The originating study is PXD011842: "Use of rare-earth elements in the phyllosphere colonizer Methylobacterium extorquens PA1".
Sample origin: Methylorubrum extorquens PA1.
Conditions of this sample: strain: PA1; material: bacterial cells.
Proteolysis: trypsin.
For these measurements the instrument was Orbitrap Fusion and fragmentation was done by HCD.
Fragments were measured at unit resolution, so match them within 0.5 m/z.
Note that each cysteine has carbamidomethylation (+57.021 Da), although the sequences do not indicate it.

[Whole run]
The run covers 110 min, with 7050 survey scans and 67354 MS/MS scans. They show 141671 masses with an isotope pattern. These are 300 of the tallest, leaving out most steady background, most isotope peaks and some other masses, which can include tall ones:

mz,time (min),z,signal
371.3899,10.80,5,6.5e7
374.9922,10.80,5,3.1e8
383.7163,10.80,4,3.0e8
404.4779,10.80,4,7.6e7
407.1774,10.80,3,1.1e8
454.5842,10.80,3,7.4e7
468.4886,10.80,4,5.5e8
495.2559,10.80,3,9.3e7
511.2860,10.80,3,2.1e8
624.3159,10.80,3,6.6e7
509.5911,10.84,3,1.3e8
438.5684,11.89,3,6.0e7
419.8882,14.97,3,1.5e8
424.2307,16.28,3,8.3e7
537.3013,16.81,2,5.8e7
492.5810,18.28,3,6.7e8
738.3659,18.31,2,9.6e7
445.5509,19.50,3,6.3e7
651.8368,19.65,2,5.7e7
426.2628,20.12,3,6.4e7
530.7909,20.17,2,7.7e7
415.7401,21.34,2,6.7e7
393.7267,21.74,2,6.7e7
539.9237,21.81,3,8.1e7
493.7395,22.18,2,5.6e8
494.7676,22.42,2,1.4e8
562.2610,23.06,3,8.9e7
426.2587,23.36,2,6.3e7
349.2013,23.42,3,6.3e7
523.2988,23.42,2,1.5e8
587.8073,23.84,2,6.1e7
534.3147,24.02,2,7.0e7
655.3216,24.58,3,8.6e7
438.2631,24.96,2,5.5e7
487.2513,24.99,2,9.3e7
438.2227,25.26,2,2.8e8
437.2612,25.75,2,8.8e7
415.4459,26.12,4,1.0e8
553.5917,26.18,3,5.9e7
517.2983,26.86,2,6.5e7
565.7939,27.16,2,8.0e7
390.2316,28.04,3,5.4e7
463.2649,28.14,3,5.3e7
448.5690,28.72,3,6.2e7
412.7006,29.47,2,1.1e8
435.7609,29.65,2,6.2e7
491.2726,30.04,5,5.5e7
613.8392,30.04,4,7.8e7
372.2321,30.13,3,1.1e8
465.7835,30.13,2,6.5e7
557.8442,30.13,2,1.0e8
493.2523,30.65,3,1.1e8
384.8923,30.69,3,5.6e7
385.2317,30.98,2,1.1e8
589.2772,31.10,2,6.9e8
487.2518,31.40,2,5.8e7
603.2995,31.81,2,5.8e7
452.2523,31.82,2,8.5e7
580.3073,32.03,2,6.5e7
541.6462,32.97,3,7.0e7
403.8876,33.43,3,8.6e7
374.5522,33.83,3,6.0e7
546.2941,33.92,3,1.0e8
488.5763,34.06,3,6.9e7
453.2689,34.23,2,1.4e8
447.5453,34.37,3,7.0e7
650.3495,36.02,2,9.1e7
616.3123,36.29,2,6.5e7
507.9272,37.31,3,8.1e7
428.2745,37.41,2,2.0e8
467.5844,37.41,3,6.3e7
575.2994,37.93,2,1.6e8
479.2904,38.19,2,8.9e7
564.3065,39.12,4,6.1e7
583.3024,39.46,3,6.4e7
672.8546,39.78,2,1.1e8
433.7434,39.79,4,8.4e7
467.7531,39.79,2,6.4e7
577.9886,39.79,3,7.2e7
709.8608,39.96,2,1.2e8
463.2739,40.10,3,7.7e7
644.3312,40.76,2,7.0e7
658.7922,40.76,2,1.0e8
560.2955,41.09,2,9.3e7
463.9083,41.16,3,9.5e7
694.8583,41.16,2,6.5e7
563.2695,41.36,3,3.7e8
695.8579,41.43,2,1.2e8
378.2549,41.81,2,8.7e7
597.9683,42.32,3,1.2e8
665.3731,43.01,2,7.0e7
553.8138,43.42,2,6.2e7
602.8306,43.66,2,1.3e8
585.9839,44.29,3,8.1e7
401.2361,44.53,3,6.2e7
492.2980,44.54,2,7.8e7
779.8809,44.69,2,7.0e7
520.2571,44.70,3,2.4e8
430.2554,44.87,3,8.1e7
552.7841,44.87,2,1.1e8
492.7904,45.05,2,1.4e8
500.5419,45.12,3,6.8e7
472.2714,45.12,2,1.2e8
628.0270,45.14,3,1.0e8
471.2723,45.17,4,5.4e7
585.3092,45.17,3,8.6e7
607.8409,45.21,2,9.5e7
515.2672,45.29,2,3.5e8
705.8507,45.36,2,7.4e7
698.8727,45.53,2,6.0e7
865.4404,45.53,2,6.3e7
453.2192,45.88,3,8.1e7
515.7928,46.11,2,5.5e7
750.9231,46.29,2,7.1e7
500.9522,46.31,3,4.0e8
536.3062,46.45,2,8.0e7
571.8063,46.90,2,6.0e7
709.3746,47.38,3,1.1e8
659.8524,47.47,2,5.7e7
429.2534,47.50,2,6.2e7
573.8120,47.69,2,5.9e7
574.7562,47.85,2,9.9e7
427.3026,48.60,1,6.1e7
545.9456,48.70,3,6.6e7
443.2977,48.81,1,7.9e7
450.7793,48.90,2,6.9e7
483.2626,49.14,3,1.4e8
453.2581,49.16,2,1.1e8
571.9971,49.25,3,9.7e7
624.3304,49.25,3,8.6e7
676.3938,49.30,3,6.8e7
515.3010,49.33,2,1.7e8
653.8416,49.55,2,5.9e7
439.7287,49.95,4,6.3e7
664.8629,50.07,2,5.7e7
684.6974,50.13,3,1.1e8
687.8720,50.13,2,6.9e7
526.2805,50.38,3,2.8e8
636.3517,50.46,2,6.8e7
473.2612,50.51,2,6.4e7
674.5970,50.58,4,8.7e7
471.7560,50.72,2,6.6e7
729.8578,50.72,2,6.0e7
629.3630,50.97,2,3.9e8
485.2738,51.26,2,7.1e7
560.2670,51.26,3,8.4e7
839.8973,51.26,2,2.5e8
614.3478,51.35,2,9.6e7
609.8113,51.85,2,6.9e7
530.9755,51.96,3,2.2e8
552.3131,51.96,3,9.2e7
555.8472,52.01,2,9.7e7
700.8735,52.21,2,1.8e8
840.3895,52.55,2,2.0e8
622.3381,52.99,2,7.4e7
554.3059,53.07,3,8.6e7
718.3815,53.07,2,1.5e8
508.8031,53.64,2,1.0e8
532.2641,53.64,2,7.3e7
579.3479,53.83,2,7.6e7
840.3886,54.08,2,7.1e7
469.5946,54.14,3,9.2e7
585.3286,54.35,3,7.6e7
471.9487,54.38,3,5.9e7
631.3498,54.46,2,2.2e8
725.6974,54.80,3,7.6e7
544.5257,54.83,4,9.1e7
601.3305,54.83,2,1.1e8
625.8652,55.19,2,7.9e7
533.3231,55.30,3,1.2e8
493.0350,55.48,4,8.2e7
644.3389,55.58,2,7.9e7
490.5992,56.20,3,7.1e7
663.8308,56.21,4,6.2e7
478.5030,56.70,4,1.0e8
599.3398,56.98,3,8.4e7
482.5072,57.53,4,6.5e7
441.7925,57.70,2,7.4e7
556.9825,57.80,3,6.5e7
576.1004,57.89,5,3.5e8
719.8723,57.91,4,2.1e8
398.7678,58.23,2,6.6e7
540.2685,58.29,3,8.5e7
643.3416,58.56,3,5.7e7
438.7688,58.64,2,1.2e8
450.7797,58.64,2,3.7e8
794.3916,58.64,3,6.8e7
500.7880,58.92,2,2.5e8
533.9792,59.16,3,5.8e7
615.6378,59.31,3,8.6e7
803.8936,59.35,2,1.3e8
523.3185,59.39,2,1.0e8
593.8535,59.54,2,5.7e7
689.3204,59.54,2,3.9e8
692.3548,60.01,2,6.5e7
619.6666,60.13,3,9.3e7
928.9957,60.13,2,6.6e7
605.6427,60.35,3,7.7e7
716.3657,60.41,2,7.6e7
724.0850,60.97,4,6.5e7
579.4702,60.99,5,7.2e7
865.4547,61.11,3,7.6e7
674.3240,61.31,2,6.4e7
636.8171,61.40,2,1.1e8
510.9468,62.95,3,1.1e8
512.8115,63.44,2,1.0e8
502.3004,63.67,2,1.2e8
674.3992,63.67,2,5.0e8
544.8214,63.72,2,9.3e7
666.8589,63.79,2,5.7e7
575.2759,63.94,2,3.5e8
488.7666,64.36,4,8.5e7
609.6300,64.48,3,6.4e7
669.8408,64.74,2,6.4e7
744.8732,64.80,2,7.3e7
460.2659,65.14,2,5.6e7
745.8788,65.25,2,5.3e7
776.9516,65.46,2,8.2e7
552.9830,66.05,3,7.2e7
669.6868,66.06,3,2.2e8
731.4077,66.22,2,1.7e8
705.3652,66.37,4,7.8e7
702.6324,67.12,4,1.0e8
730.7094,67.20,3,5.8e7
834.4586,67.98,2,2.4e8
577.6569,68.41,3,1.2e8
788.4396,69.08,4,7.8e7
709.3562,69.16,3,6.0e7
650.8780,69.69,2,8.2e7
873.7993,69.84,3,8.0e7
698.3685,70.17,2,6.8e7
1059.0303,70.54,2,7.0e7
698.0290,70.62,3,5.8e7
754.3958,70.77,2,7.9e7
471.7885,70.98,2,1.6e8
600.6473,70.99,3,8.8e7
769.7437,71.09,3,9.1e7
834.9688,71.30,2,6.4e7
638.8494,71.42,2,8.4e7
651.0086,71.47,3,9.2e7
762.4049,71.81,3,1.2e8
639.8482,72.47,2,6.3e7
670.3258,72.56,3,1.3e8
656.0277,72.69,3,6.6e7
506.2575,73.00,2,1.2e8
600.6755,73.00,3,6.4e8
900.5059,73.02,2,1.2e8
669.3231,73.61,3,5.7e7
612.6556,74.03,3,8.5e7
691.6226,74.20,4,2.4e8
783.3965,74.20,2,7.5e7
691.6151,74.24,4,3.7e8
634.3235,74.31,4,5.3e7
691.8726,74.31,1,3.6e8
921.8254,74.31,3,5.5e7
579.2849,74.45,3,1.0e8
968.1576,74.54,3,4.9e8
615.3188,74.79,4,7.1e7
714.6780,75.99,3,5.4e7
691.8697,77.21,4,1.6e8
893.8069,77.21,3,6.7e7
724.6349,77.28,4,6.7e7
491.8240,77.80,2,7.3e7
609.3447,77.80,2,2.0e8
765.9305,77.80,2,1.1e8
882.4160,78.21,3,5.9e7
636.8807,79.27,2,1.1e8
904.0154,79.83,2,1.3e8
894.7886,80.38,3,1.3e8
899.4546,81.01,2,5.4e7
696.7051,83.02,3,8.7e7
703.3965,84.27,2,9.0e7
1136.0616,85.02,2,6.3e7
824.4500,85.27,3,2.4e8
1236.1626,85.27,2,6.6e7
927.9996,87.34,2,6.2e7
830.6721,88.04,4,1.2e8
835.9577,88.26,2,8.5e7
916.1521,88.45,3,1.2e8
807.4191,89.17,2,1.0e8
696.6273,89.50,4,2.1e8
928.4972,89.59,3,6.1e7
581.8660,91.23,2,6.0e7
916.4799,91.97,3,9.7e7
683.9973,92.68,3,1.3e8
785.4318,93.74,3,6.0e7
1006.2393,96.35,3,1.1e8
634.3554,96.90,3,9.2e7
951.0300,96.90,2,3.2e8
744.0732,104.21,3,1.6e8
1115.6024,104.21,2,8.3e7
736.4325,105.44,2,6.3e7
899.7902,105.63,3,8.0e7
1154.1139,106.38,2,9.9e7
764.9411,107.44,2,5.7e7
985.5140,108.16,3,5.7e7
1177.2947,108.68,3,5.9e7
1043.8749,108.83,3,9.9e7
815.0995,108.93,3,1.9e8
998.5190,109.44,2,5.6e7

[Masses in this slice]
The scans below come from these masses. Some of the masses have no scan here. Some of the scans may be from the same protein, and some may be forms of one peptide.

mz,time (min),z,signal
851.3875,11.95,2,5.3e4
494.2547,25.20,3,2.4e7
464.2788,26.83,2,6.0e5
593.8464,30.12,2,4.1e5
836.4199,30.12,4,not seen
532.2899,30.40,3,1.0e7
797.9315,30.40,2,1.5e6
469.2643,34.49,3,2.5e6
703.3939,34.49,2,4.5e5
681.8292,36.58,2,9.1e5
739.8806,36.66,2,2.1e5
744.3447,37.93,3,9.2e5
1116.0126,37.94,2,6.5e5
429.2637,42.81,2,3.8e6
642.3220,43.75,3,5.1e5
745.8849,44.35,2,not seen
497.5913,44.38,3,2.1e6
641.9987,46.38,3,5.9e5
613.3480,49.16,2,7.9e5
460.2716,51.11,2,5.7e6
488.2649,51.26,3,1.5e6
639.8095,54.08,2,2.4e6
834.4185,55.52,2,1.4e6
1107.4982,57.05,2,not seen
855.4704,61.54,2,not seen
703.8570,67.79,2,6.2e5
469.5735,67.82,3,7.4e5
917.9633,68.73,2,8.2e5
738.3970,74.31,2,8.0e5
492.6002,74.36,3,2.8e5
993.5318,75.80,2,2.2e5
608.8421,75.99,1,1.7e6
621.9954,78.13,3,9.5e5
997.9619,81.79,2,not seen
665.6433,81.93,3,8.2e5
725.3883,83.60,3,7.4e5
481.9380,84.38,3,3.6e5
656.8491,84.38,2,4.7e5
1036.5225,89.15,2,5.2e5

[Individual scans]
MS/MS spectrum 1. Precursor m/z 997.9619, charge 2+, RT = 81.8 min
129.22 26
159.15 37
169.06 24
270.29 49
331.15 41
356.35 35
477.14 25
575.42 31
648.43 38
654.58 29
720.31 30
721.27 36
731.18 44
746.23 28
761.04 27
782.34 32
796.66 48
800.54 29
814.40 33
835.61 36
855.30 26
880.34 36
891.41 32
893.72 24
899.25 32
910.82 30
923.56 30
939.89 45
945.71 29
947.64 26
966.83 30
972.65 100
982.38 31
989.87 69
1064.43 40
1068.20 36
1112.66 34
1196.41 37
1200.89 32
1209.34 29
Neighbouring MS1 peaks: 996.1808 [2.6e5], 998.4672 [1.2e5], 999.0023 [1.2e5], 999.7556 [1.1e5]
Peak identities: 331.15 [y3 +SPK], 720.31 [y6 +FLE], 972.65 [y8 +DH], 1200.89 [y10 +DL], 129.22 [y1-H2O], 648.43 [b6-H2O], 159.15 [immonium W]
Call: GGTWTYEDLDHFLESPK, 0.90

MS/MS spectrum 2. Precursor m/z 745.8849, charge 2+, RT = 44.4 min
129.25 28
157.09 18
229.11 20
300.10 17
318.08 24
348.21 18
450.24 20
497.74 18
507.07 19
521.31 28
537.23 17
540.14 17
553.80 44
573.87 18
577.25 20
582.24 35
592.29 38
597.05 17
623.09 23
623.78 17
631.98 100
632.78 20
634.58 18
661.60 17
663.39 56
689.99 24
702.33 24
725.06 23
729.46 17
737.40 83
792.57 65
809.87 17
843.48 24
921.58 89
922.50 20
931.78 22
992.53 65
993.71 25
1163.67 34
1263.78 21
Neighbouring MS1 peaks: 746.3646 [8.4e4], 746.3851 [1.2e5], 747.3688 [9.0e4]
Peak identities: 450.24 [y3 +FKR], 521.31 [y4 +A], 592.29 [y5 +A], 663.39 [y6 +A], 792.57 [y7 +E], 921.58 [y8 +E], 992.53 [y9 +A], 553.80 [y10(2+) +N], 1163.67 [y11 +G], 582.24 [y11(2+)], 631.98 [y12(2+) +V], 229.11 [b2 +LD], 157.09 [y1-H2O], 300.10 [a3], 922.50 [y8+i], 993.71 [y9+i]
Call: LDVGNAEEAAAFKR, 0.99

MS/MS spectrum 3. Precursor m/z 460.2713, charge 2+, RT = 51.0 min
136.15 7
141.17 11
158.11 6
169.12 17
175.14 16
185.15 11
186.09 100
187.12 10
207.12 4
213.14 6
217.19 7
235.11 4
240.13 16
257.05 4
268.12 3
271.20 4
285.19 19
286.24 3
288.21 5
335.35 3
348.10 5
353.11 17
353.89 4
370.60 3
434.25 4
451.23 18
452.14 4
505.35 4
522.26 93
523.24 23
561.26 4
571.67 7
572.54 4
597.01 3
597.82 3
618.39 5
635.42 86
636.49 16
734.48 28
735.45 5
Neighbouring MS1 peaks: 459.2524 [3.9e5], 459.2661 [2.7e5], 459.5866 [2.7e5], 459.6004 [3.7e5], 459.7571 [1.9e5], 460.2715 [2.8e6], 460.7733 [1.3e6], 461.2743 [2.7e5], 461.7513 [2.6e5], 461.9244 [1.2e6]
Peak identities: 175.14 [y1 +R], 288.21 [y2 +L], 522.26 [y4 +AY], 635.42 [y5 +I], 734.48 [y6 +V], 186.09 [b2 +AN], 285.19 [b3 +V], 271.20 [y2-NH3], 434.25 [y3-NH3], 505.35 [y4-NH3], 618.39 [y5-NH3], 169.12 [b2-NH3], 268.12 [b3-NH3], 136.15 [immonium Y], 523.24 [y4+i], 636.49 [y5+i], 735.45 [y6+i]
Call: ANVIAYLR, 0.99

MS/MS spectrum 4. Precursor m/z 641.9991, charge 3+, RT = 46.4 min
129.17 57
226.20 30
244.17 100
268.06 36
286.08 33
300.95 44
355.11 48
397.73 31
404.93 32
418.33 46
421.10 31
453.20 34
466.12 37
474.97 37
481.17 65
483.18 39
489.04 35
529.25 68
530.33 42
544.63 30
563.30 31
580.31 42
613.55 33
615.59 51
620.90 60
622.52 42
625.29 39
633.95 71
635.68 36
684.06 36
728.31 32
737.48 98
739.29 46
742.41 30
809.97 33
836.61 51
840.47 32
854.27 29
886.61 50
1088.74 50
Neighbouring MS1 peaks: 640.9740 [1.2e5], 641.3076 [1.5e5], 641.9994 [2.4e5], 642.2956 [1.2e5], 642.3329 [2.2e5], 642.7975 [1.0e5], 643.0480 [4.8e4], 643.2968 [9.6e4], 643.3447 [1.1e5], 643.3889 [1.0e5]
Peak identities: 244.17 [y2 +PK], 529.25 [y5 +ATL], 742.41 [y7 +VN], 886.61 [y9 +GS], 1088.74 [y11 +SD], 737.48 [b7], 836.61 [b8 +V], 226.20 [y2-H2O]
Call: AGKYGPYVSDGSVNATLPK, 0.90

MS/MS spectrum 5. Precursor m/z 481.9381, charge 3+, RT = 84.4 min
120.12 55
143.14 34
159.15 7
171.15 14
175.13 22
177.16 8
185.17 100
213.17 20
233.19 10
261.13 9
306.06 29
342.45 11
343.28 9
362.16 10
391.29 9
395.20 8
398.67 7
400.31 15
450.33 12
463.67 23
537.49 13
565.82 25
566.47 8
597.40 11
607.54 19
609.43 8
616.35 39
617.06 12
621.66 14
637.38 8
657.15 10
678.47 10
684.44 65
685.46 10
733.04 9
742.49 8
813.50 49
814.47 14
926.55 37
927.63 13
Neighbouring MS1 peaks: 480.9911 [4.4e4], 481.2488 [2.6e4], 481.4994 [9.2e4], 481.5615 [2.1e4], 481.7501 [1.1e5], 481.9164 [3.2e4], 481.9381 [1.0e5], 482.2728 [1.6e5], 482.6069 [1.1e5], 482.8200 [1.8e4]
Peak identities: 175.13 [y1 +R], 450.33 [y3 +FK], 597.40 [y4 +F], 684.44 [y5 +S], 813.50 [y6 +E], 926.55 [y7 +L], 463.67 [y7(2+)], 537.49 [y8(2+) +F], 565.82 [y9(2+) +G], 616.35 [y10(2+) +T], 213.17 [b2 +LV], 607.54 [y10-H2O(2+)], 742.49 [b7-H2O], 185.17 [a2], 120.12 [immonium F], 685.46 [y5+i], 814.47 [y6+i], 927.63 [y7+i]
Call: LVTGFLESFFKR, 0.99

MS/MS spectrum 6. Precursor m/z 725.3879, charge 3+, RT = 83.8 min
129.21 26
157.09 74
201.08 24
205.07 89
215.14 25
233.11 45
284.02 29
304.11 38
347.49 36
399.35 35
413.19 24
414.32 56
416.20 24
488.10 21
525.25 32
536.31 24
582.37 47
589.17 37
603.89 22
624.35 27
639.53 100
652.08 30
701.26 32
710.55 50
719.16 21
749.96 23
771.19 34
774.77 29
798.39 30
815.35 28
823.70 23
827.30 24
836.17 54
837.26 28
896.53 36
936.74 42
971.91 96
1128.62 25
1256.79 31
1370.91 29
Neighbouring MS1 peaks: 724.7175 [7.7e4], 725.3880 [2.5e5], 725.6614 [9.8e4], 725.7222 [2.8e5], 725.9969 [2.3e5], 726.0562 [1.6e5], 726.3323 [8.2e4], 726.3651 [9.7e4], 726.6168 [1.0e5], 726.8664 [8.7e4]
Peak identities: 488.10 [y4], 815.35 [y7 +DLV], 1256.79 [y11], 836.17 [y15(2+)], 971.91 [y18(2+) +AAE], 233.11 [b2 +TM], 304.11 [b3 +A], 936.74 [b18(2+)], 157.09 [y1-H2O], 215.14 [b2-H2O], 205.07 [a2], 827.30 [y15-H2O(2+) or y15-NH3(2+)]
Call: TMAAESLTLEQAIDLVNAKR, 0.90

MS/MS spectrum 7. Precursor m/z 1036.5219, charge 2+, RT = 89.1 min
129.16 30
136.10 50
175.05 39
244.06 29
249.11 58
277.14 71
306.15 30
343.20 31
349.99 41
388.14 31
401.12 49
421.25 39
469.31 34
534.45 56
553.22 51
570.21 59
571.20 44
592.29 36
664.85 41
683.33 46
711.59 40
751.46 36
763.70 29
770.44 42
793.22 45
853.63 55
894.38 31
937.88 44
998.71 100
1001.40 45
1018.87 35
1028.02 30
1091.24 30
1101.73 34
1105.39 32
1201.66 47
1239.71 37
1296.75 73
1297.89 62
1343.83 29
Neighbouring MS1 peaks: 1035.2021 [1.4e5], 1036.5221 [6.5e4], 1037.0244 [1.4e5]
Peak identities: 175.05 [y1 +R], 306.15 [y2 +M], 469.31 [y3 +Y], 570.21 [y4 +T], 683.33 [y5 +I], 853.63 [y7 +GI], 1239.71 [y11], 1296.75 [y12 +G], 277.14 [b2 +LY], 388.14 [b3-H2O], 1001.40 [b10-H2O], 249.11 [a2], 136.10 [immonium Y], 1297.89 [y12+i]
Call: LYEGVDVGGETVGIITYMR, 0.99

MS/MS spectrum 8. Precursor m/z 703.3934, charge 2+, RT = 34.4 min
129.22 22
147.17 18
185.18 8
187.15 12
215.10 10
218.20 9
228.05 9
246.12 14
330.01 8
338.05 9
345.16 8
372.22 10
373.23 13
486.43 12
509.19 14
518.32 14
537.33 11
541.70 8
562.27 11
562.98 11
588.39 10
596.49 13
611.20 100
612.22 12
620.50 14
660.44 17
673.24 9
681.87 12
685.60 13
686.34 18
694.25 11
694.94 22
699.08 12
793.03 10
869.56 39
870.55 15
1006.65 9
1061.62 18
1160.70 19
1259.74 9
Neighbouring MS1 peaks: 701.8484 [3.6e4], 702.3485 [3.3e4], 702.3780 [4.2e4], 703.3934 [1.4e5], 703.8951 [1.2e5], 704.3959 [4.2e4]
Peak identities: 147.17 [y1 +K], 246.12 [y2 +V], 345.16 [y3 +V], 869.56 [y9], 1006.65 [y10 +H], 596.49 [y12(2+) +GQ], 215.10 [b2 +TL], 537.33 [b5 +GQH], 1061.62 [b11], 1160.70 [b12 +V], 1259.74 [b13 +V], 129.22 [y1-H2O], 187.15 [a2], 372.22 [a4], 694.25 [precursor-H2O(2+)], 870.55 [y9+i]
Call: TLGQHPDGAALVVK, 0.90

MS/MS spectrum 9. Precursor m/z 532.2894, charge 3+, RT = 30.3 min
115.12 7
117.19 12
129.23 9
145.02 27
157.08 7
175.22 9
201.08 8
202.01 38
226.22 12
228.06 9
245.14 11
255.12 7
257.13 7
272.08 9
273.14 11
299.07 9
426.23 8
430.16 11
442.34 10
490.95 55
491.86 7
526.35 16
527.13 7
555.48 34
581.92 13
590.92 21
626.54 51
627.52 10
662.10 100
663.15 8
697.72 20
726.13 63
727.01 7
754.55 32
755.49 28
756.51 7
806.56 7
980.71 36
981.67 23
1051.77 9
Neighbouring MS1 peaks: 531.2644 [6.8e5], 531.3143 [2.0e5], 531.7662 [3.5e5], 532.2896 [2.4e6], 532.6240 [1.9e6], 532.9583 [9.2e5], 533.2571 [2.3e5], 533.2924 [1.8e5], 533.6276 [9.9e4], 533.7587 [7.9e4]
Peak identities: 175.22 [y1 +R], 555.48 [y5], 442.34 [y8(2+) +KAE], 980.71 [y9 +P], 490.95 [y9(2+)], 1051.77 [y10 +A], 590.92 [y11(2+) +E], 626.54 [y12(2+) +A], 662.10 [y13(2+) +A], 697.72 [y14(2+) +A], 726.13 [y15(2+) +G], 754.55 [y16(2+) +G], 145.02 [b2 +SG], 202.01 [b3 +G], 273.14 [b4 +A], 157.08 [y1-H2O], 257.13 [y2-NH3], 581.92 [y11-H2O(2+)], 255.12 [b4-H2O], 117.19 [a2], 245.14 [a4], 981.67 [y9+i]
Call: SGGAAAEAPKAEPIAVR, 0.99

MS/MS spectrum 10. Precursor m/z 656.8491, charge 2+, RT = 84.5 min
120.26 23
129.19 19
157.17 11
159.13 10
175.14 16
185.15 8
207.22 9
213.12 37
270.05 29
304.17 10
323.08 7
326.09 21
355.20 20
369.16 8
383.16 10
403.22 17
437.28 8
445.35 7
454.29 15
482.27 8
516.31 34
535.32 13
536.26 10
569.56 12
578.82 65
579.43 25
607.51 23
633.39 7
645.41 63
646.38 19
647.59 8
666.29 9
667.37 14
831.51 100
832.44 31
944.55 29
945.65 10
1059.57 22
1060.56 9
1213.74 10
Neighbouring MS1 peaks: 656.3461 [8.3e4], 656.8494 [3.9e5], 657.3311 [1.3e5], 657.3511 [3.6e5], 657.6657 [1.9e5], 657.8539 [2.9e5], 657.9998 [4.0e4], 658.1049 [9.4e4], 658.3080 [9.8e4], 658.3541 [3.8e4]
Peak identities: 175.14 [y1 +R], 304.17 [y2 +E], 403.22 [y3 +V], 516.31 [y4 +I], 645.41 [y5 +E], 323.08 [y5(2+)], 831.51 [y6 +W], 944.55 [y7 +L], 1059.57 [y8 +D], 578.82 [y9(2+) +P], 1213.74 [y10 +G], 607.51 [y10(2+)], 157.17 [b2 +VG], 369.16 [b4 +PD], 482.27 [b5 +L], 129.19 [a2], 454.29 [a5], 159.13 [immonium W], 646.38 [y5+i], 832.44 [y6+i], 945.65 [y7+i], 1060.56 [y8+i]
Call: VGPDLWEIVER, 0.99

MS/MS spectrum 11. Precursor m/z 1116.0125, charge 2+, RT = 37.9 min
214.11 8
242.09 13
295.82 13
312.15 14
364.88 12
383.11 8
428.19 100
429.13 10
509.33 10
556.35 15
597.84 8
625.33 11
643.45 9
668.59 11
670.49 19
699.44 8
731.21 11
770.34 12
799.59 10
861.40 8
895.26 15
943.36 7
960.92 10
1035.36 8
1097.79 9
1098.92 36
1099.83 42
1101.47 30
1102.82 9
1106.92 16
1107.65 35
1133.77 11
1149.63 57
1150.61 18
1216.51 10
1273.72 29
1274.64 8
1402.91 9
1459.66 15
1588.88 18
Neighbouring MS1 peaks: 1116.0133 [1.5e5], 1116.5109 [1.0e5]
Peak identities: 428.19 [y4], 556.35 [y5 +Q], 670.49 [y7 +GG], 799.59 [y8 +E], 1101.47 [y12], 1216.51 [y13 +D], 1273.72 [y14 +G], 1402.91 [y15 +E], 1459.66 [y16 +G], 1588.88 [y17 +E], 242.09 [b2 +QL], 643.45 [b7], 312.15 [b3-NH3], 383.11 [b4-NH3], 625.33 [b7-H2O], 214.11 [a2], 1106.92 [precursor-H2O(2+)], 429.13 [y4+i]
Call: QLSASGVEGEGDGSSAEGGQPGVR, 0.99

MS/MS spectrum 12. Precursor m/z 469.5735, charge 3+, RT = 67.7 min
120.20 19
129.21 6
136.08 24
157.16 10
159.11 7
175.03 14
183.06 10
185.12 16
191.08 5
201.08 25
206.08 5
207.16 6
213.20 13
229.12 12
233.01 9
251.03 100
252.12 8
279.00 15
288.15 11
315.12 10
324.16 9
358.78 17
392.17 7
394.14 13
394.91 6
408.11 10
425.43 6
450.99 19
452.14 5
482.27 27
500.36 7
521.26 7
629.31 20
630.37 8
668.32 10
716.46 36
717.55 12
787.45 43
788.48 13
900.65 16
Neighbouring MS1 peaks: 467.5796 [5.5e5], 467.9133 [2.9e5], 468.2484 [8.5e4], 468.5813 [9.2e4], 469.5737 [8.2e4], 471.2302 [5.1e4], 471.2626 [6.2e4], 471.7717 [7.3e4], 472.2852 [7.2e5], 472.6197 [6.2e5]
Peak identities: 175.03 [y1 +R], 288.15 [y2 +I], 213.20 [y3(2+) +H], 482.27 [y4 +G], 629.31 [y5 +F], 315.12 [y5(2+)], 716.46 [y6 +S], 358.78 [y6(2+)], 787.45 [y7 +A], 394.14 [y7(2+)], 900.65 [y8 +L], 450.99 [y8(2+)], 500.36 [y9(2+) +V], 279.00 [b2 +DY], 408.11 [b3 +E], 157.16 [y1-H2O], 251.03 [a2], 120.20 [immonium F], 136.08 [immonium Y], 630.37 [y5+i], 717.55 [y6+i], 788.48 [y7+i]
Call: DYEVLASFGHIR, 0.99

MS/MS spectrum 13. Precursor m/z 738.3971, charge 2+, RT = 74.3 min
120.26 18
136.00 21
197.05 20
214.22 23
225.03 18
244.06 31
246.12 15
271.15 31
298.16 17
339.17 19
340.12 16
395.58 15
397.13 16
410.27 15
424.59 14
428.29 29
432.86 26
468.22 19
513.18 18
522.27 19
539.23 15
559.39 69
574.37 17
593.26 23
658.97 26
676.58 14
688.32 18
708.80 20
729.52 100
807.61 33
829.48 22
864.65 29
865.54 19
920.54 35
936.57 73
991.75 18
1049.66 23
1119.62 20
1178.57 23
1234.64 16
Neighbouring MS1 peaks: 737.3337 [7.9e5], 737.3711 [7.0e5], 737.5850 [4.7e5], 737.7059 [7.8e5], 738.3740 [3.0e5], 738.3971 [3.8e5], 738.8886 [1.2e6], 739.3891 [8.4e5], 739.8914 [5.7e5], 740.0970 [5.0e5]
Peak identities: 246.12 [y2 +AR], 522.27 [y4 +YL], 593.26 [y5 +A], 807.61 [y7 +VD], 920.54 [y8 +L], 991.75 [y9 +A], 1119.62 [y10 +Q], 1234.64 [y11 +D], 225.03 [b2-NH3], 339.17 [b3-H2O], 468.22 [b4-NH3], 539.23 [b5-NH3], 936.57 [b9-H2O], 214.22 [a2], 729.52 [precursor-H2O(2+)], 136.00 [immonium Y]
Call: QIDQALVDAYLAR, 0.99

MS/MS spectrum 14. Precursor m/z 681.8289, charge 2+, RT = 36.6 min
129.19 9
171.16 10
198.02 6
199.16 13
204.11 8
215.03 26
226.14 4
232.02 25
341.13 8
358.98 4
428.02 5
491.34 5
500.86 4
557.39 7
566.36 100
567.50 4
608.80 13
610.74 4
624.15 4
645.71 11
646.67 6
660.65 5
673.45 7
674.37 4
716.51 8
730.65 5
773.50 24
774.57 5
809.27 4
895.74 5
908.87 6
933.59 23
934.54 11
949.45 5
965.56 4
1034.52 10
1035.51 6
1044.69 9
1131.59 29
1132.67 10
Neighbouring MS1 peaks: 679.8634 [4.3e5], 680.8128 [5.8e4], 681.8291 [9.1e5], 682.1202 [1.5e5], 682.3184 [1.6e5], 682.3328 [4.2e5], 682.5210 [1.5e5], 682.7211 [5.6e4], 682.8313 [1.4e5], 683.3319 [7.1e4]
Peak identities: 716.51 [y7], 358.98 [y7(2+)], 773.50 [y8 +G], 933.59 [y9 +C], 1034.52 [y10 +T], 1131.59 [y11 +P], 566.36 [y11(2+)], 232.02 [b2 +AC], 129.19 [y1-H2O], 557.39 [y11-H2O(2+)], 215.03 [b2-NH3], 204.11 [a2], 774.57 [y8+i], 934.54 [y9+i], 1035.51 [y10+i], 1132.67 [y11+i]
Call: ACPTCGAGQLSLK, 0.99

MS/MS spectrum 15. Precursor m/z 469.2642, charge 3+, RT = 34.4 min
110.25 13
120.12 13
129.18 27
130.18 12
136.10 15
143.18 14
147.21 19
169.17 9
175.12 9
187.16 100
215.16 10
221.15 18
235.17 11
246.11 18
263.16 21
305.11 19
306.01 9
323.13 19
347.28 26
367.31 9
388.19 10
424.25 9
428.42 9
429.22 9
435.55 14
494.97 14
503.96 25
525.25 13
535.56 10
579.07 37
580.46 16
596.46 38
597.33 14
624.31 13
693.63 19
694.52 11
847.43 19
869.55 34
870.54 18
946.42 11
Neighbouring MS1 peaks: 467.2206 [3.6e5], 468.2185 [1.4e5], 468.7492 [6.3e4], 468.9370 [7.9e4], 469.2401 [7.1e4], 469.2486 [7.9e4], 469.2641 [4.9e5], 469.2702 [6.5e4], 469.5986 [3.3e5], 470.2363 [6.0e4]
The same neutral mass as scan 8, at another charge and at about the same time. The peaks in common include scan 8's b2, y1, y2, y9 and y12(2+).
Peak identities: 147.21 [y1 +K], 246.11 [y2 +V], 869.55 [y9], 435.55 [y9(2+)], 503.96 [y10(2+) +H], 596.46 [y12(2+) +GQ], 215.16 [b2 +TL], 129.18 [y1-H2O], 494.97 [y10-H2O(2+)], 187.16 [a2], 110.25 [immonium H], 870.54 [y9+i]
Call: TLGQHPDGAALVVK, 0.90

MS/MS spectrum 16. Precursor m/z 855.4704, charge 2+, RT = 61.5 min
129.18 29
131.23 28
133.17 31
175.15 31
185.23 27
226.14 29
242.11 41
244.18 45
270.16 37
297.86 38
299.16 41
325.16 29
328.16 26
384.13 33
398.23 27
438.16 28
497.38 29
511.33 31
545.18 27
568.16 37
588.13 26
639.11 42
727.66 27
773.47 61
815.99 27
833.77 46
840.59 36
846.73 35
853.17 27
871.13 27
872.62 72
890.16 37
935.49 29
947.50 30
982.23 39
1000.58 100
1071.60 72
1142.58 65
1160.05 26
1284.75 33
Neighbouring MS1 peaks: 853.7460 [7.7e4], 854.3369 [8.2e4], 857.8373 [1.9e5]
Peak identities: 175.15 [y1 +R], 773.47 [y7], 872.62 [y8 +V], 1000.58 [y9 +Q], 1071.60 [y10 +A], 1142.58 [y11 +A], 1284.75 [y13 +AA], 185.23 [b2 +AI], 497.38 [b5 +LQA], 270.16 [a3], 398.23 [a4], 846.73 [precursor-H2O(2+)]
Call: AILQAAAAQVNADVQAR, 0.99

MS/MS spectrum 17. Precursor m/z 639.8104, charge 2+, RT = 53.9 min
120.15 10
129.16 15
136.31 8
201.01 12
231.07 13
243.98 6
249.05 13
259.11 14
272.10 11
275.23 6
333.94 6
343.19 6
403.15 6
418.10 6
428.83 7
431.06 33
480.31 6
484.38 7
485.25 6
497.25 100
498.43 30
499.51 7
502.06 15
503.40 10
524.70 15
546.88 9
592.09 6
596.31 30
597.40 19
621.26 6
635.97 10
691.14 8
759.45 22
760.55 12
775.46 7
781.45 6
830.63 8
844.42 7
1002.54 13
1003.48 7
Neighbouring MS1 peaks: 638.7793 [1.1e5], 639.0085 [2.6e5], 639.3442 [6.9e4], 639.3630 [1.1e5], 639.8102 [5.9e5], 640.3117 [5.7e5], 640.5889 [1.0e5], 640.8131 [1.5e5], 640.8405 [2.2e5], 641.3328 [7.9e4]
Peak identities: 272.10 [y2 +PR], 343.19 [y3 +A], 497.25 [y5 +PG], 596.31 [y6 +V], 759.45 [y7 +Y], 830.63 [y8 +A], 1002.54 [y10 +GD], 480.31 [y5-NH3], 259.11 [b2-H2O], 431.06 [b4-H2O], 249.05 [a2], 502.06 [y10(2+) or b5-H2O], 120.15 [immonium F], 498.43 [y5+i], 760.55 [y7+i], 1003.48 [y10+i]
Call: EFGDAYVPGAPR, 0.99

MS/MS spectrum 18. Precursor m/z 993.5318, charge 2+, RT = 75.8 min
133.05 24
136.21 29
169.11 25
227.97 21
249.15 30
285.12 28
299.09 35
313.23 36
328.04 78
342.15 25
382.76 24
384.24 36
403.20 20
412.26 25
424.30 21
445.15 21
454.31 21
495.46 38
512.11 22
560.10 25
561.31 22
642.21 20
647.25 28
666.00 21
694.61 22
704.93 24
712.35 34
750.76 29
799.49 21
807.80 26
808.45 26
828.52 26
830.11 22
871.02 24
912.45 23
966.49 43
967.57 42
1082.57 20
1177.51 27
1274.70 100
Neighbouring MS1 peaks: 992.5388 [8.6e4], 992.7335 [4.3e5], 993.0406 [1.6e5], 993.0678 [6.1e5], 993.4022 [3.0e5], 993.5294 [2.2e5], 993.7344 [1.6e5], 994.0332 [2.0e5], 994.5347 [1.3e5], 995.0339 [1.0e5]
Peak identities: 1177.51 [y11], 1274.70 [y12 +P], 313.23 [b4], 412.26 [b5 +V], 712.35 [b8 +QAT], 828.52 [y16-H2O(2+)], 285.12 [a4], 384.24 [a5], 136.21 [immonium Y]
Call: LGAAVQATPGPEIYAALESK, 0.60

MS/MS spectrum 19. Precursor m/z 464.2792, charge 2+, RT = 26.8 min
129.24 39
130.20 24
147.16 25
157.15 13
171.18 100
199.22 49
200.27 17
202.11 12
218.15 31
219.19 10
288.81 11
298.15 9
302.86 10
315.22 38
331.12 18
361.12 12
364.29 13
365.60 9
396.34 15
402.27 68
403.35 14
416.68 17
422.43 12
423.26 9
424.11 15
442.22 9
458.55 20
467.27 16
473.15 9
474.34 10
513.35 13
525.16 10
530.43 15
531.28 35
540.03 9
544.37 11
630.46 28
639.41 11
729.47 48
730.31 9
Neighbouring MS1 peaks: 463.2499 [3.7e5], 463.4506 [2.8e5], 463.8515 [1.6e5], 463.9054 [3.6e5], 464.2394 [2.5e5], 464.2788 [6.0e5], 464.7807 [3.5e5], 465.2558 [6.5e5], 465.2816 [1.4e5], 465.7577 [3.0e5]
Peak identities: 147.16 [y1 +K], 218.15 [y2 +A], 315.22 [y3 +P], 402.27 [y4 +S], 531.28 [y5 +E], 630.46 [y6 +V], 729.47 [y7 +V], 199.22 [b2 +VV], 298.15 [b3 +V], 513.35 [y5-H2O], 171.18 [a2], 403.35 [y4+i], 730.31 [y7+i]
Call: VVVVESPAK, 0.99

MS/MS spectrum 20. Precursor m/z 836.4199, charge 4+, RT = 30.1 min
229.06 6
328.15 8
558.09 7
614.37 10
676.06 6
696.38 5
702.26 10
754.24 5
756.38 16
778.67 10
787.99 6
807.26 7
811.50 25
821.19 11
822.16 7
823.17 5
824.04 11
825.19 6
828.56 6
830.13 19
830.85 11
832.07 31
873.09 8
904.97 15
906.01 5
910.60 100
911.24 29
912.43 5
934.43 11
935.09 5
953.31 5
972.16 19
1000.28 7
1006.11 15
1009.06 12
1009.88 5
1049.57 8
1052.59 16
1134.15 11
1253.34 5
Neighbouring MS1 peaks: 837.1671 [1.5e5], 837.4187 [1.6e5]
Peak identities: 1009.06 [y19(2+)], 1052.59 [y20(2+) +S], 702.26 [y20(3+)], 910.60 [y26(3+)], 934.43 [y27(3+) +A], 1006.11 [y29(3+) +TN], 328.15 [b3 +TPE], 614.37 [b6 +TNA], 778.67 [b16(2+) or y22(3+)], 832.07 [precursor-H2O(4+)]
Call: TPETNAPQGNTQSGDGKDTARPVPAPQVQPQR, 0.90

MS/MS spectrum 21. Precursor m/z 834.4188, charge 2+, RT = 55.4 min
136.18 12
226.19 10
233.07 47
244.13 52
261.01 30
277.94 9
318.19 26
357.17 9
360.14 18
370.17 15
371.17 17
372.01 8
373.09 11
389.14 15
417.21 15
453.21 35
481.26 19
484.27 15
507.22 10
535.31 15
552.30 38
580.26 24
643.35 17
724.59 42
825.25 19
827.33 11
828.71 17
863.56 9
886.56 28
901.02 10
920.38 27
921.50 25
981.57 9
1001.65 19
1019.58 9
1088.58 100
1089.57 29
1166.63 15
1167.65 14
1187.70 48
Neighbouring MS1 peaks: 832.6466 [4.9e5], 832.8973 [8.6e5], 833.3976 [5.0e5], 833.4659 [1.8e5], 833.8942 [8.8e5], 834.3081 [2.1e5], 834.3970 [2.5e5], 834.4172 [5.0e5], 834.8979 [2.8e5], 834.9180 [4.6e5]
Relative to scan 4, this peptide measures about 256.15 Da lighter. Shared peaks include scan 4's y2, y9 and y11. Shifted by that mass: that scan's b7 to 481.26 (b4 here), b8 to 580.26 (b5 here).
Peak identities: 244.13 [y2 +PK], 357.17 [y3 +L], 643.35 [y6 +NAT], 886.56 [y9 +GSV], 1001.65 [y10 +D], 1088.58 [y11 +S], 1187.70 [y12 +V], 724.59 [y14(2+) +PY], 318.19 [b3 +YGP], 481.26 [b4 +Y], 580.26 [b5 +V], 226.19 [y2-H2O], 453.21 [a4], 552.30 [a5], 1089.57 [y11+i]
Call: YGPYVSDGSVNATLPK, 0.99

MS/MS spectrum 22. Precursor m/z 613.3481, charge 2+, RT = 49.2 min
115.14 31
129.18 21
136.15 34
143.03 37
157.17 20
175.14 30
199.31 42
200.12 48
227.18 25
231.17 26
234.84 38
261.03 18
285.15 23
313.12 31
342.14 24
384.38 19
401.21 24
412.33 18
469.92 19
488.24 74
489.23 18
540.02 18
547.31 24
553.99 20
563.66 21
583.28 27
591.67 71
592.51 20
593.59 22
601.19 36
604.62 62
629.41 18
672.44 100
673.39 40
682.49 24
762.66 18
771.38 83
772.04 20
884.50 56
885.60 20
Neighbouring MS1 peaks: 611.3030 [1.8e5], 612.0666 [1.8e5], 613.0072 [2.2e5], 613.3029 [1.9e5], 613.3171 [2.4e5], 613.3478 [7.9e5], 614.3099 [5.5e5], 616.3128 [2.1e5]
Peak identities: 175.14 [y1 +R], 401.21 [y3 +PE], 488.24 [y4 +S], 601.19 [y5 +L], 672.44 [y6 +A], 771.38 [y7 +V], 884.50 [y8 +L], 143.03 [b2 +AA], 342.14 [b4 +AQ], 157.17 [y1-H2O], 583.28 [y5-H2O], 115.14 [a2], 604.62 [precursor-H2O(2+)], 489.23 [y4+i], 673.39 [y6+i], 885.60 [y8+i]
Call: AAAQLVALSPER, 0.99

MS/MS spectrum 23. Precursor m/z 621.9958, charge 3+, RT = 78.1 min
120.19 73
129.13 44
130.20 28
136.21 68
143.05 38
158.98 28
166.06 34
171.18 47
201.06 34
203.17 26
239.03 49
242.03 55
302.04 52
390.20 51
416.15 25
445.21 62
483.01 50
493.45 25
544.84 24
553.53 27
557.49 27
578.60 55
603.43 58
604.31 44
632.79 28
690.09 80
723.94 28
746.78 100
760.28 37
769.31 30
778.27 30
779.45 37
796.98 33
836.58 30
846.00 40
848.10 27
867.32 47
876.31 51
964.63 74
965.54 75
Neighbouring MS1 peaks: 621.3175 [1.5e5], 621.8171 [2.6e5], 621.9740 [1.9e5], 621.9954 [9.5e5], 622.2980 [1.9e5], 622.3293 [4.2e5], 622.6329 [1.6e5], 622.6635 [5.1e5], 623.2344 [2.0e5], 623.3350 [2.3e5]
Peak identities: 445.21 [y4], 778.27 [y7 +AFD], 964.63 [y9 +GE], 483.01 [y9(2+)], 632.79 [y12(2+) +DAI], 690.09 [y13(2+) +D], 746.78 [y14(2+) +I], 796.98 [y15(2+) +T], 876.31 [y17(2+) +GT], 171.18 [b2 +LG], 129.13 [y1-H2O], 416.15 [y12-H2O(3+)], 769.31 [b8-H2O], 143.05 [a2], 120.19 [immonium F]
Call: LGTTIDDAIGEAFDKVAK, 0.99

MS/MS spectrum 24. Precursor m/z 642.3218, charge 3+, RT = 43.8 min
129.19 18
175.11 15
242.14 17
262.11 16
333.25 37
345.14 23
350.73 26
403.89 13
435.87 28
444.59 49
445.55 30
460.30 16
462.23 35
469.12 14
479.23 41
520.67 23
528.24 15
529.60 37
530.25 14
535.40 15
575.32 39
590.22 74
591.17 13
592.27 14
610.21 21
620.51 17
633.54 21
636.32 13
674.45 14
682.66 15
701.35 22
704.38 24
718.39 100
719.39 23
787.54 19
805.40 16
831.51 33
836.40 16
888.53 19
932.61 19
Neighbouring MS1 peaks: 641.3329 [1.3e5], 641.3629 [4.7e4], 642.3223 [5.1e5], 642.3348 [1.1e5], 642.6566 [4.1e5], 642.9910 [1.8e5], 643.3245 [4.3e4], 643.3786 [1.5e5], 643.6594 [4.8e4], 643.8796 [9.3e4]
Peak identities: 175.11 [y1 +R], 262.11 [y2 +S], 333.25 [y3 +A], 462.23 [y4 +E], 590.22 [y5 +Q], 718.39 [y6 +Q], 831.51 [y7 +L], 932.61 [y8 +T], 460.30 [b4], 704.38 [b6 +PF], 805.40 [b7 +T], 701.35 [y6-NH3], 345.14 [b3-H2O], 888.53 [b8-H2O], 636.32 [precursor-H2O(3+)], 591.17 [y5+i], 719.39 [y6+i]
Call: HPQPPFTTSTLQQEASR, 0.99

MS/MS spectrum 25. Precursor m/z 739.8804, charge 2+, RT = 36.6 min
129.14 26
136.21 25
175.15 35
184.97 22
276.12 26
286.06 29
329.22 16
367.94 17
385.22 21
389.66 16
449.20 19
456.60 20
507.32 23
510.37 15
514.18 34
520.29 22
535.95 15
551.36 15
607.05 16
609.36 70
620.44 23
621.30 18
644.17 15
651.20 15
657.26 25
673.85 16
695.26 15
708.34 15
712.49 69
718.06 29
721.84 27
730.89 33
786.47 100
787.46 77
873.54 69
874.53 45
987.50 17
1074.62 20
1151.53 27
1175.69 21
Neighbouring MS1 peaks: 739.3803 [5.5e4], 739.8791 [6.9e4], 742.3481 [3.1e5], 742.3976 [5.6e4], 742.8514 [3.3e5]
Peak identities: 175.15 [y1 +R], 520.29 [y4 +SEE], 874.53 [y7 +LKL], 329.22 [b3 +KAE], 1175.69 [b10], 730.89 [precursor-H2O(2+)]
Call: KAEM[+15.9949]ELKLSEER, 0.75

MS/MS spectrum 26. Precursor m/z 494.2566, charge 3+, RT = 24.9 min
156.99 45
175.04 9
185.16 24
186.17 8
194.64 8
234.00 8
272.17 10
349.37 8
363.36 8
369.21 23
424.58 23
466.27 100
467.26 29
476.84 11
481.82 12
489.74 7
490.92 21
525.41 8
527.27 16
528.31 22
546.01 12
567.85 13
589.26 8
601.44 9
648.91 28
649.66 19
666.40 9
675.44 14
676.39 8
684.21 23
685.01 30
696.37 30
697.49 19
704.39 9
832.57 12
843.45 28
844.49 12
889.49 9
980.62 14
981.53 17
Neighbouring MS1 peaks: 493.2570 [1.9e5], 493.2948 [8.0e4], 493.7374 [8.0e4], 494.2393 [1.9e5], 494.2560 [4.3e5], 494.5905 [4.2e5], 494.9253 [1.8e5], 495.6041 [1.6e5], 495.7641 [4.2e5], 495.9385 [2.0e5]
Peak identities: 175.04 [y1 +R], 369.21 [y3 +PP], 466.27 [y4 +P], 696.37 [y6 +TE], 843.45 [y7 +F], 980.62 [y8 +H], 490.92 [y8(2+)], 648.91 [y11(2+) +STQ], 684.21 [y12(2+) +A], 185.16 [b2 +IA], 481.82 [y8-H2O(2+)], 675.44 [y12-H2O(2+)], 156.99 [y1-H2O or a2], 272.17 [y2 or b3], 467.26 [y4+i], 844.49 [y7+i]
Call: IASTQHFTEPPPR, 0.99

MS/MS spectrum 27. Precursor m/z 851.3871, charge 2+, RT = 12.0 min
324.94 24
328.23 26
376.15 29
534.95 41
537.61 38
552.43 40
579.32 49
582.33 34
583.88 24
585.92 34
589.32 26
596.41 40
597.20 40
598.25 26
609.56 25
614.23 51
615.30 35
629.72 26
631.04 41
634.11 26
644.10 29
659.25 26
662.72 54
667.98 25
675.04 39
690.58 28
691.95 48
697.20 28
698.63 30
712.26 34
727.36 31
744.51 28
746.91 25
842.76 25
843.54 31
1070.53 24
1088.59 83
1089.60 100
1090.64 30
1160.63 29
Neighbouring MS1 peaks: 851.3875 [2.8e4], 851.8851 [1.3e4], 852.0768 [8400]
Peak identities: 376.15 [y4], 1088.59 [y11], 328.23 [b3 +TPE], 614.23 [b6 +TNA], 1070.53 [y11-H2O]
Call: TPETNAPQGNTQSGDGK, 0.90

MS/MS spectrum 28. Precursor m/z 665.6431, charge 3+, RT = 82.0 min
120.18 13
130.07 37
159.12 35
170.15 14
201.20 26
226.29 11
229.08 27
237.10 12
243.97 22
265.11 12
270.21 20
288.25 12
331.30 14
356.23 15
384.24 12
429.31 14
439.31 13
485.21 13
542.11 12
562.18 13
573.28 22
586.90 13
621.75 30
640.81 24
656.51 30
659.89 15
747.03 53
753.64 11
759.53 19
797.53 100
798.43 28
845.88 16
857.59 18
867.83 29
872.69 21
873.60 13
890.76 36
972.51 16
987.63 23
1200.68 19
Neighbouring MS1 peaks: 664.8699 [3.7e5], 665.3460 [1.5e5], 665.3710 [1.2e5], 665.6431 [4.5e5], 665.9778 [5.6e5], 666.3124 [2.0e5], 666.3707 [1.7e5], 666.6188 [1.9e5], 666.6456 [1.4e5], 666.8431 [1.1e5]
Same neutral mass as scan 1, in a different charge state and at about the same time. The peaks in common include scan 1's y3, y8 and y10.
Peak identities: 243.97 [y2 +PK], 331.30 [y3 +S], 573.28 [y5 +LE], 857.59 [y7 +HF], 429.31 [y7(2+)], 972.51 [y8 +D], 1200.68 [y10 +DL], 747.03 [y12(2+) +YE], 797.53 [y13(2+) +T], 890.76 [y14(2+) +W], 130.07 [y1-NH3], 226.29 [y2-H2O], 656.51 [y11-H2O(2+)], 384.24 [b4-H2O], 485.21 [b5-H2O], 759.53 [b13-H2O(2+)], 659.89 [precursor-H2O(3+)], 120.18 [immonium F], 159.12 [immonium W]
Call: GGTWTYEDLDHFLESPK, 0.99

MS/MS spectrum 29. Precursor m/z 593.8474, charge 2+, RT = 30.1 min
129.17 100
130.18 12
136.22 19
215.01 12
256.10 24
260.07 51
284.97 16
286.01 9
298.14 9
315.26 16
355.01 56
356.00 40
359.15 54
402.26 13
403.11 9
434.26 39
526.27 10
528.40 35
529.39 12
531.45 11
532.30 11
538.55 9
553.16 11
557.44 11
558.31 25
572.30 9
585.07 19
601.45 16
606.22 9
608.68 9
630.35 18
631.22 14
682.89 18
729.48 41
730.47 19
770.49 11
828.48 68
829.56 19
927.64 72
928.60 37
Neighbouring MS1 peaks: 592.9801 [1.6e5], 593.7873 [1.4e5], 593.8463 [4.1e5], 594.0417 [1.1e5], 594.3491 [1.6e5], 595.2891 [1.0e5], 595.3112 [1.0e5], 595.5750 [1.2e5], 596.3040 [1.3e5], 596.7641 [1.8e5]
Against scan 19, the neutral mass is about 259.14 Da heavier. Shared peaks include scan 19's y3, y4, y6 and y7. Moved by the same mass: that scan's b3 to 557.44 (b5 here).
Peak identities: 315.26 [y3 +PAK], 402.26 [y4 +S], 630.35 [y6 +VE], 729.48 [y7 +V], 828.48 [y8 +V], 927.64 [y9 +V], 528.40 [y10(2+) +K], 260.07 [b2 +MK], 359.15 [b3 +V], 557.44 [b5 +VV], 129.17 [y1-H2O], 298.14 [y3-NH3], 585.07 [precursor-H2O(2+)], 730.47 [y7+i], 829.56 [y8+i], 928.60 [y9+i]
Call: MKVVVVESPAK, 0.99

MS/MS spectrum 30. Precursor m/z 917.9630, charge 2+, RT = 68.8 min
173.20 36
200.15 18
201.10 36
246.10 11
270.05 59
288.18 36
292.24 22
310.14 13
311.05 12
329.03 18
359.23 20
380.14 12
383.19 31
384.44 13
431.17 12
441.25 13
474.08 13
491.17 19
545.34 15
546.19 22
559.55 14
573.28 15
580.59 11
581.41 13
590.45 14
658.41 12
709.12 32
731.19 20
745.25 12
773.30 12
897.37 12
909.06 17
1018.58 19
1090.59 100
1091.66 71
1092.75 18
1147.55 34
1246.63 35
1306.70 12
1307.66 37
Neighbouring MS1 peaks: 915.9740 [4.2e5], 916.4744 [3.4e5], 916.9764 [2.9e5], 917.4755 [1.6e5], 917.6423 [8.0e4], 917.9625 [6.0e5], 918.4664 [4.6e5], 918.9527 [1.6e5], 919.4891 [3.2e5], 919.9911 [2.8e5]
Peak identities: 246.10 [y2 +AR], 359.23 [y3 +I], 1090.59 [y10], 1306.70 [y12 +SE], 201.10 [b2 +TV], 288.18 [b3 +S], 745.25 [b7], 383.19 [b4-H2O], 173.20 [a2], 909.06 [precursor-H2O(2+)], 1091.66 [y10+i]
Call: TVSIQSEPFDTAAEIAR, 0.99

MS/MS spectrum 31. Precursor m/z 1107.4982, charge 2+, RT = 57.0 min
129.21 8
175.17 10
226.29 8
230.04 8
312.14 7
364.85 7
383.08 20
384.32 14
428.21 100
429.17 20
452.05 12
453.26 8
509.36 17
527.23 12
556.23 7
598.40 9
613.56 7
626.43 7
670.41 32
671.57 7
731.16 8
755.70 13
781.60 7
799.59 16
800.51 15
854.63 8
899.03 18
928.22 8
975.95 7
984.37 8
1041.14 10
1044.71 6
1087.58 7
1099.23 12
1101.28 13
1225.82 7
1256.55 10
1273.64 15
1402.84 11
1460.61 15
Against scan 11, the neutral mass is about 17.03 Da lighter. Recurring here: scan 11's y4, y5, y7, y8, y12, y14 and y15. Shifted by that mass: that scan's b7 to 626.43.
Peak identities: 175.17 [y1 +R], 428.21 [y4 +PGV], 556.23 [y5 +Q], 613.56 [y6 +G], 670.41 [y7 +G], 799.59 [y8 +E], 1044.71 [y11 +SSA], 1101.28 [y12 +G], 1273.64 [y14 +GD], 1402.84 [y15 +E], 312.14 [b3 +[-17.0265]-QLS], 383.08 [b4 +A], 527.23 [b6 +SG], 626.43 [b7 +V], 755.70 [b8 +E], 781.60 [y8-H2O], 1256.55 [y14-NH3], 452.05 [b5-H2O], 509.36 [b6-H2O], 598.40 [a7], 429.17 [y4+i], 671.57 [y7+i]
Call: [-17.0265]-QLSASGVEGEGDGSSAEGGQPGVR, 0.99

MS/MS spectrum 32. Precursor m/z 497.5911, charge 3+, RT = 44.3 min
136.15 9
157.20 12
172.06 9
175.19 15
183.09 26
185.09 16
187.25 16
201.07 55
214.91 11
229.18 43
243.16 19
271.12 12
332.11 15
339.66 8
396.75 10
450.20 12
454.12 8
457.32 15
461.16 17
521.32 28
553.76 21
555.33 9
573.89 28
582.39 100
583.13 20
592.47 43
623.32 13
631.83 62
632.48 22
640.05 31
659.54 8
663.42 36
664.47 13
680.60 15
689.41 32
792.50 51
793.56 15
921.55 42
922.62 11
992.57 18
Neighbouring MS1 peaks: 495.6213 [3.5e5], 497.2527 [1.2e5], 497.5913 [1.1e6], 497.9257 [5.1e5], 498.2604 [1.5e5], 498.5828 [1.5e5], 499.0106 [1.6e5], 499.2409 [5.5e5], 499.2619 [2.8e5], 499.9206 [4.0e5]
The same neutral mass as scan 2, at another charge and at about the same time. Recurring here: that scan's y5, y6, y7, y8, y9, y10(2+), y11(2+) and y12(2+).
Peak identities: 175.19 [y1 +R], 592.47 [y5], 663.42 [y6 +A], 792.50 [y7 +E], 396.75 [y7(2+)], 921.55 [y8 +E], 461.16 [y8(2+)], 992.57 [y9 +A], 553.76 [y10(2+) +N], 582.39 [y11(2+) +G], 631.83 [y12(2+) +V], 689.41 [y13(2+) +D], 229.18 [b2 +LD], 157.20 [y1-H2O], 680.60 [y13-H2O(2+)], 201.07 [a2], 450.20 [b9(2+) or y3], 521.32 [y4 or b11(2+)], 664.47 [y6+i], 793.56 [y7+i], 922.62 [y8+i]
Call: LDVGNAEEAAAFKR, 0.99

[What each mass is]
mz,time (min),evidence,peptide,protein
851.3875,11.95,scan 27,TPETNAPQGNTQSGDGK,C-type cytochrome (A0AAX3WI59)
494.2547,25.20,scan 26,IASTQHFTEPPPR,TopA
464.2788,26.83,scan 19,VVVVESPAK,TopA
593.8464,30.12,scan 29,MKVVVVESPAK,TopA
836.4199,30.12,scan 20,TPETNAPQGNTQSGDGKDTARPVPAPQVQPQR,C-type cytochrome (A0AAX3WI59)
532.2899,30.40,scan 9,SGGAAAEAPKAEPIAVR,C-type cytochrome (A0AAX3WI59)
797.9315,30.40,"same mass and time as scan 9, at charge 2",SGGAAAEAPKAEPIAVR,C-type cytochrome (A0AAX3WI59)
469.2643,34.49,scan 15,TLGQHPDGAALVVK,TopA
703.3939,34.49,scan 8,TLGQHPDGAALVVK,TopA
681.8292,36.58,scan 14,ACPTCGAGQLSLK,TopA
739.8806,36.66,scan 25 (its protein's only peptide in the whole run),KAEM[+15.9949]ELKLSEER (uncertain),"Helix-turn-helix transcriptional regulator (A0AAX3WDN2), if the peptide is right (rests on one peptide)"
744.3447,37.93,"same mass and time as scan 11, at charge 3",QLSASGVEGEGDGSSAEGGQPGVR,TopA
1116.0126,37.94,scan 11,QLSASGVEGEGDGSSAEGGQPGVR,TopA
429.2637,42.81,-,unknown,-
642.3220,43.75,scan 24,HPQPPFTTSTLQQEASR,TopA
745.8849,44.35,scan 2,LDVGNAEEAAAFKR,TopA
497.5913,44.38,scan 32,LDVGNAEEAAAFKR,TopA
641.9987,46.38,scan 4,AGKYGPYVSDGSVNATLPK,TopA
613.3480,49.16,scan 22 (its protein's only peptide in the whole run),AAAQLVALSPER,DUF4336 domain-containing protein (A0A2N9AKL0) (rests on one peptide)
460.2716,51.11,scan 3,ANVIAYLR,C-type cytochrome (A0AAX3WI59)
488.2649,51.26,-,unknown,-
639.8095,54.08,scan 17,EFGDAYVPGAPR,TopA
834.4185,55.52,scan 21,YGPYVSDGSVNATLPK,TopA
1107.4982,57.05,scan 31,[-17.0265]-QLSASGVEGEGDGSSAEGGQPGVR,TopA
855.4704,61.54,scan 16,AILQAAAAQVNADVQAR,TRAP transporter substrate-binding protein (A0AAX3W8Q1)
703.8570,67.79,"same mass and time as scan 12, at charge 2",DYEVLASFGHIR,TopA
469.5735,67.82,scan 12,DYEVLASFGHIR,TopA
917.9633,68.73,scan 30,TVSIQSEPFDTAAEIAR,moaE
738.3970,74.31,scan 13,QIDQALVDAYLAR,TopA
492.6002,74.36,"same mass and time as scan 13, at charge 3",QIDQALVDAYLAR,TopA
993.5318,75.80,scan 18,LGAAVQATPGPEIYAALESK (uncertain),"TRAP transporter substrate-binding protein (A0AAX3W8Q1), if the peptide is right"
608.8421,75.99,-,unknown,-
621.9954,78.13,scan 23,LGTTIDDAIGEAFDKVAK,tsaD
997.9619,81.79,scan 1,GGTWTYEDLDHFLESPK,C-type cytochrome (A0AAX3WI59)
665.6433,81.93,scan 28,GGTWTYEDLDHFLESPK,C-type cytochrome (A0AAX3WI59)
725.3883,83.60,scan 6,TMAAESLTLEQAIDLVNAKR,TopA
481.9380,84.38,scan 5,LVTGFLESFFKR,TopA
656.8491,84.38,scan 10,VGPDLWEIVER,C-type cytochrome (A0AAX3WI59)
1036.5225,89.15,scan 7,LYEGVDVGGETVGIITYMR,TopA

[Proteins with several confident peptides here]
- Scans 1, 3, 9, 10, 20, 27 and 28: 6 peptides of C-type cytochrome (KEC54_01455, A0AAX3WI59, Methylorubrum extorquens). These scans cover residues 50-66, 96-106, 124-140, 160-167 and 230-261 of its 305 residues.
- Scans 2, 4, 5, 6, 7, 8, 11, 12, 13, 14, 15, 17, 19, 21, 24, 26, 29, 31 and 32: 16 peptides of DNA topoisomerase 1 (TopA, A0A2N9ANU1, Methylorubrum extorquens). These scans cover residues 1-11, 22-33, 129-141, 222-235, 255-271, 287-305, 326-337, 457-469, 518-529, 603-615, 636-659 and 792-844 of its 910 residues.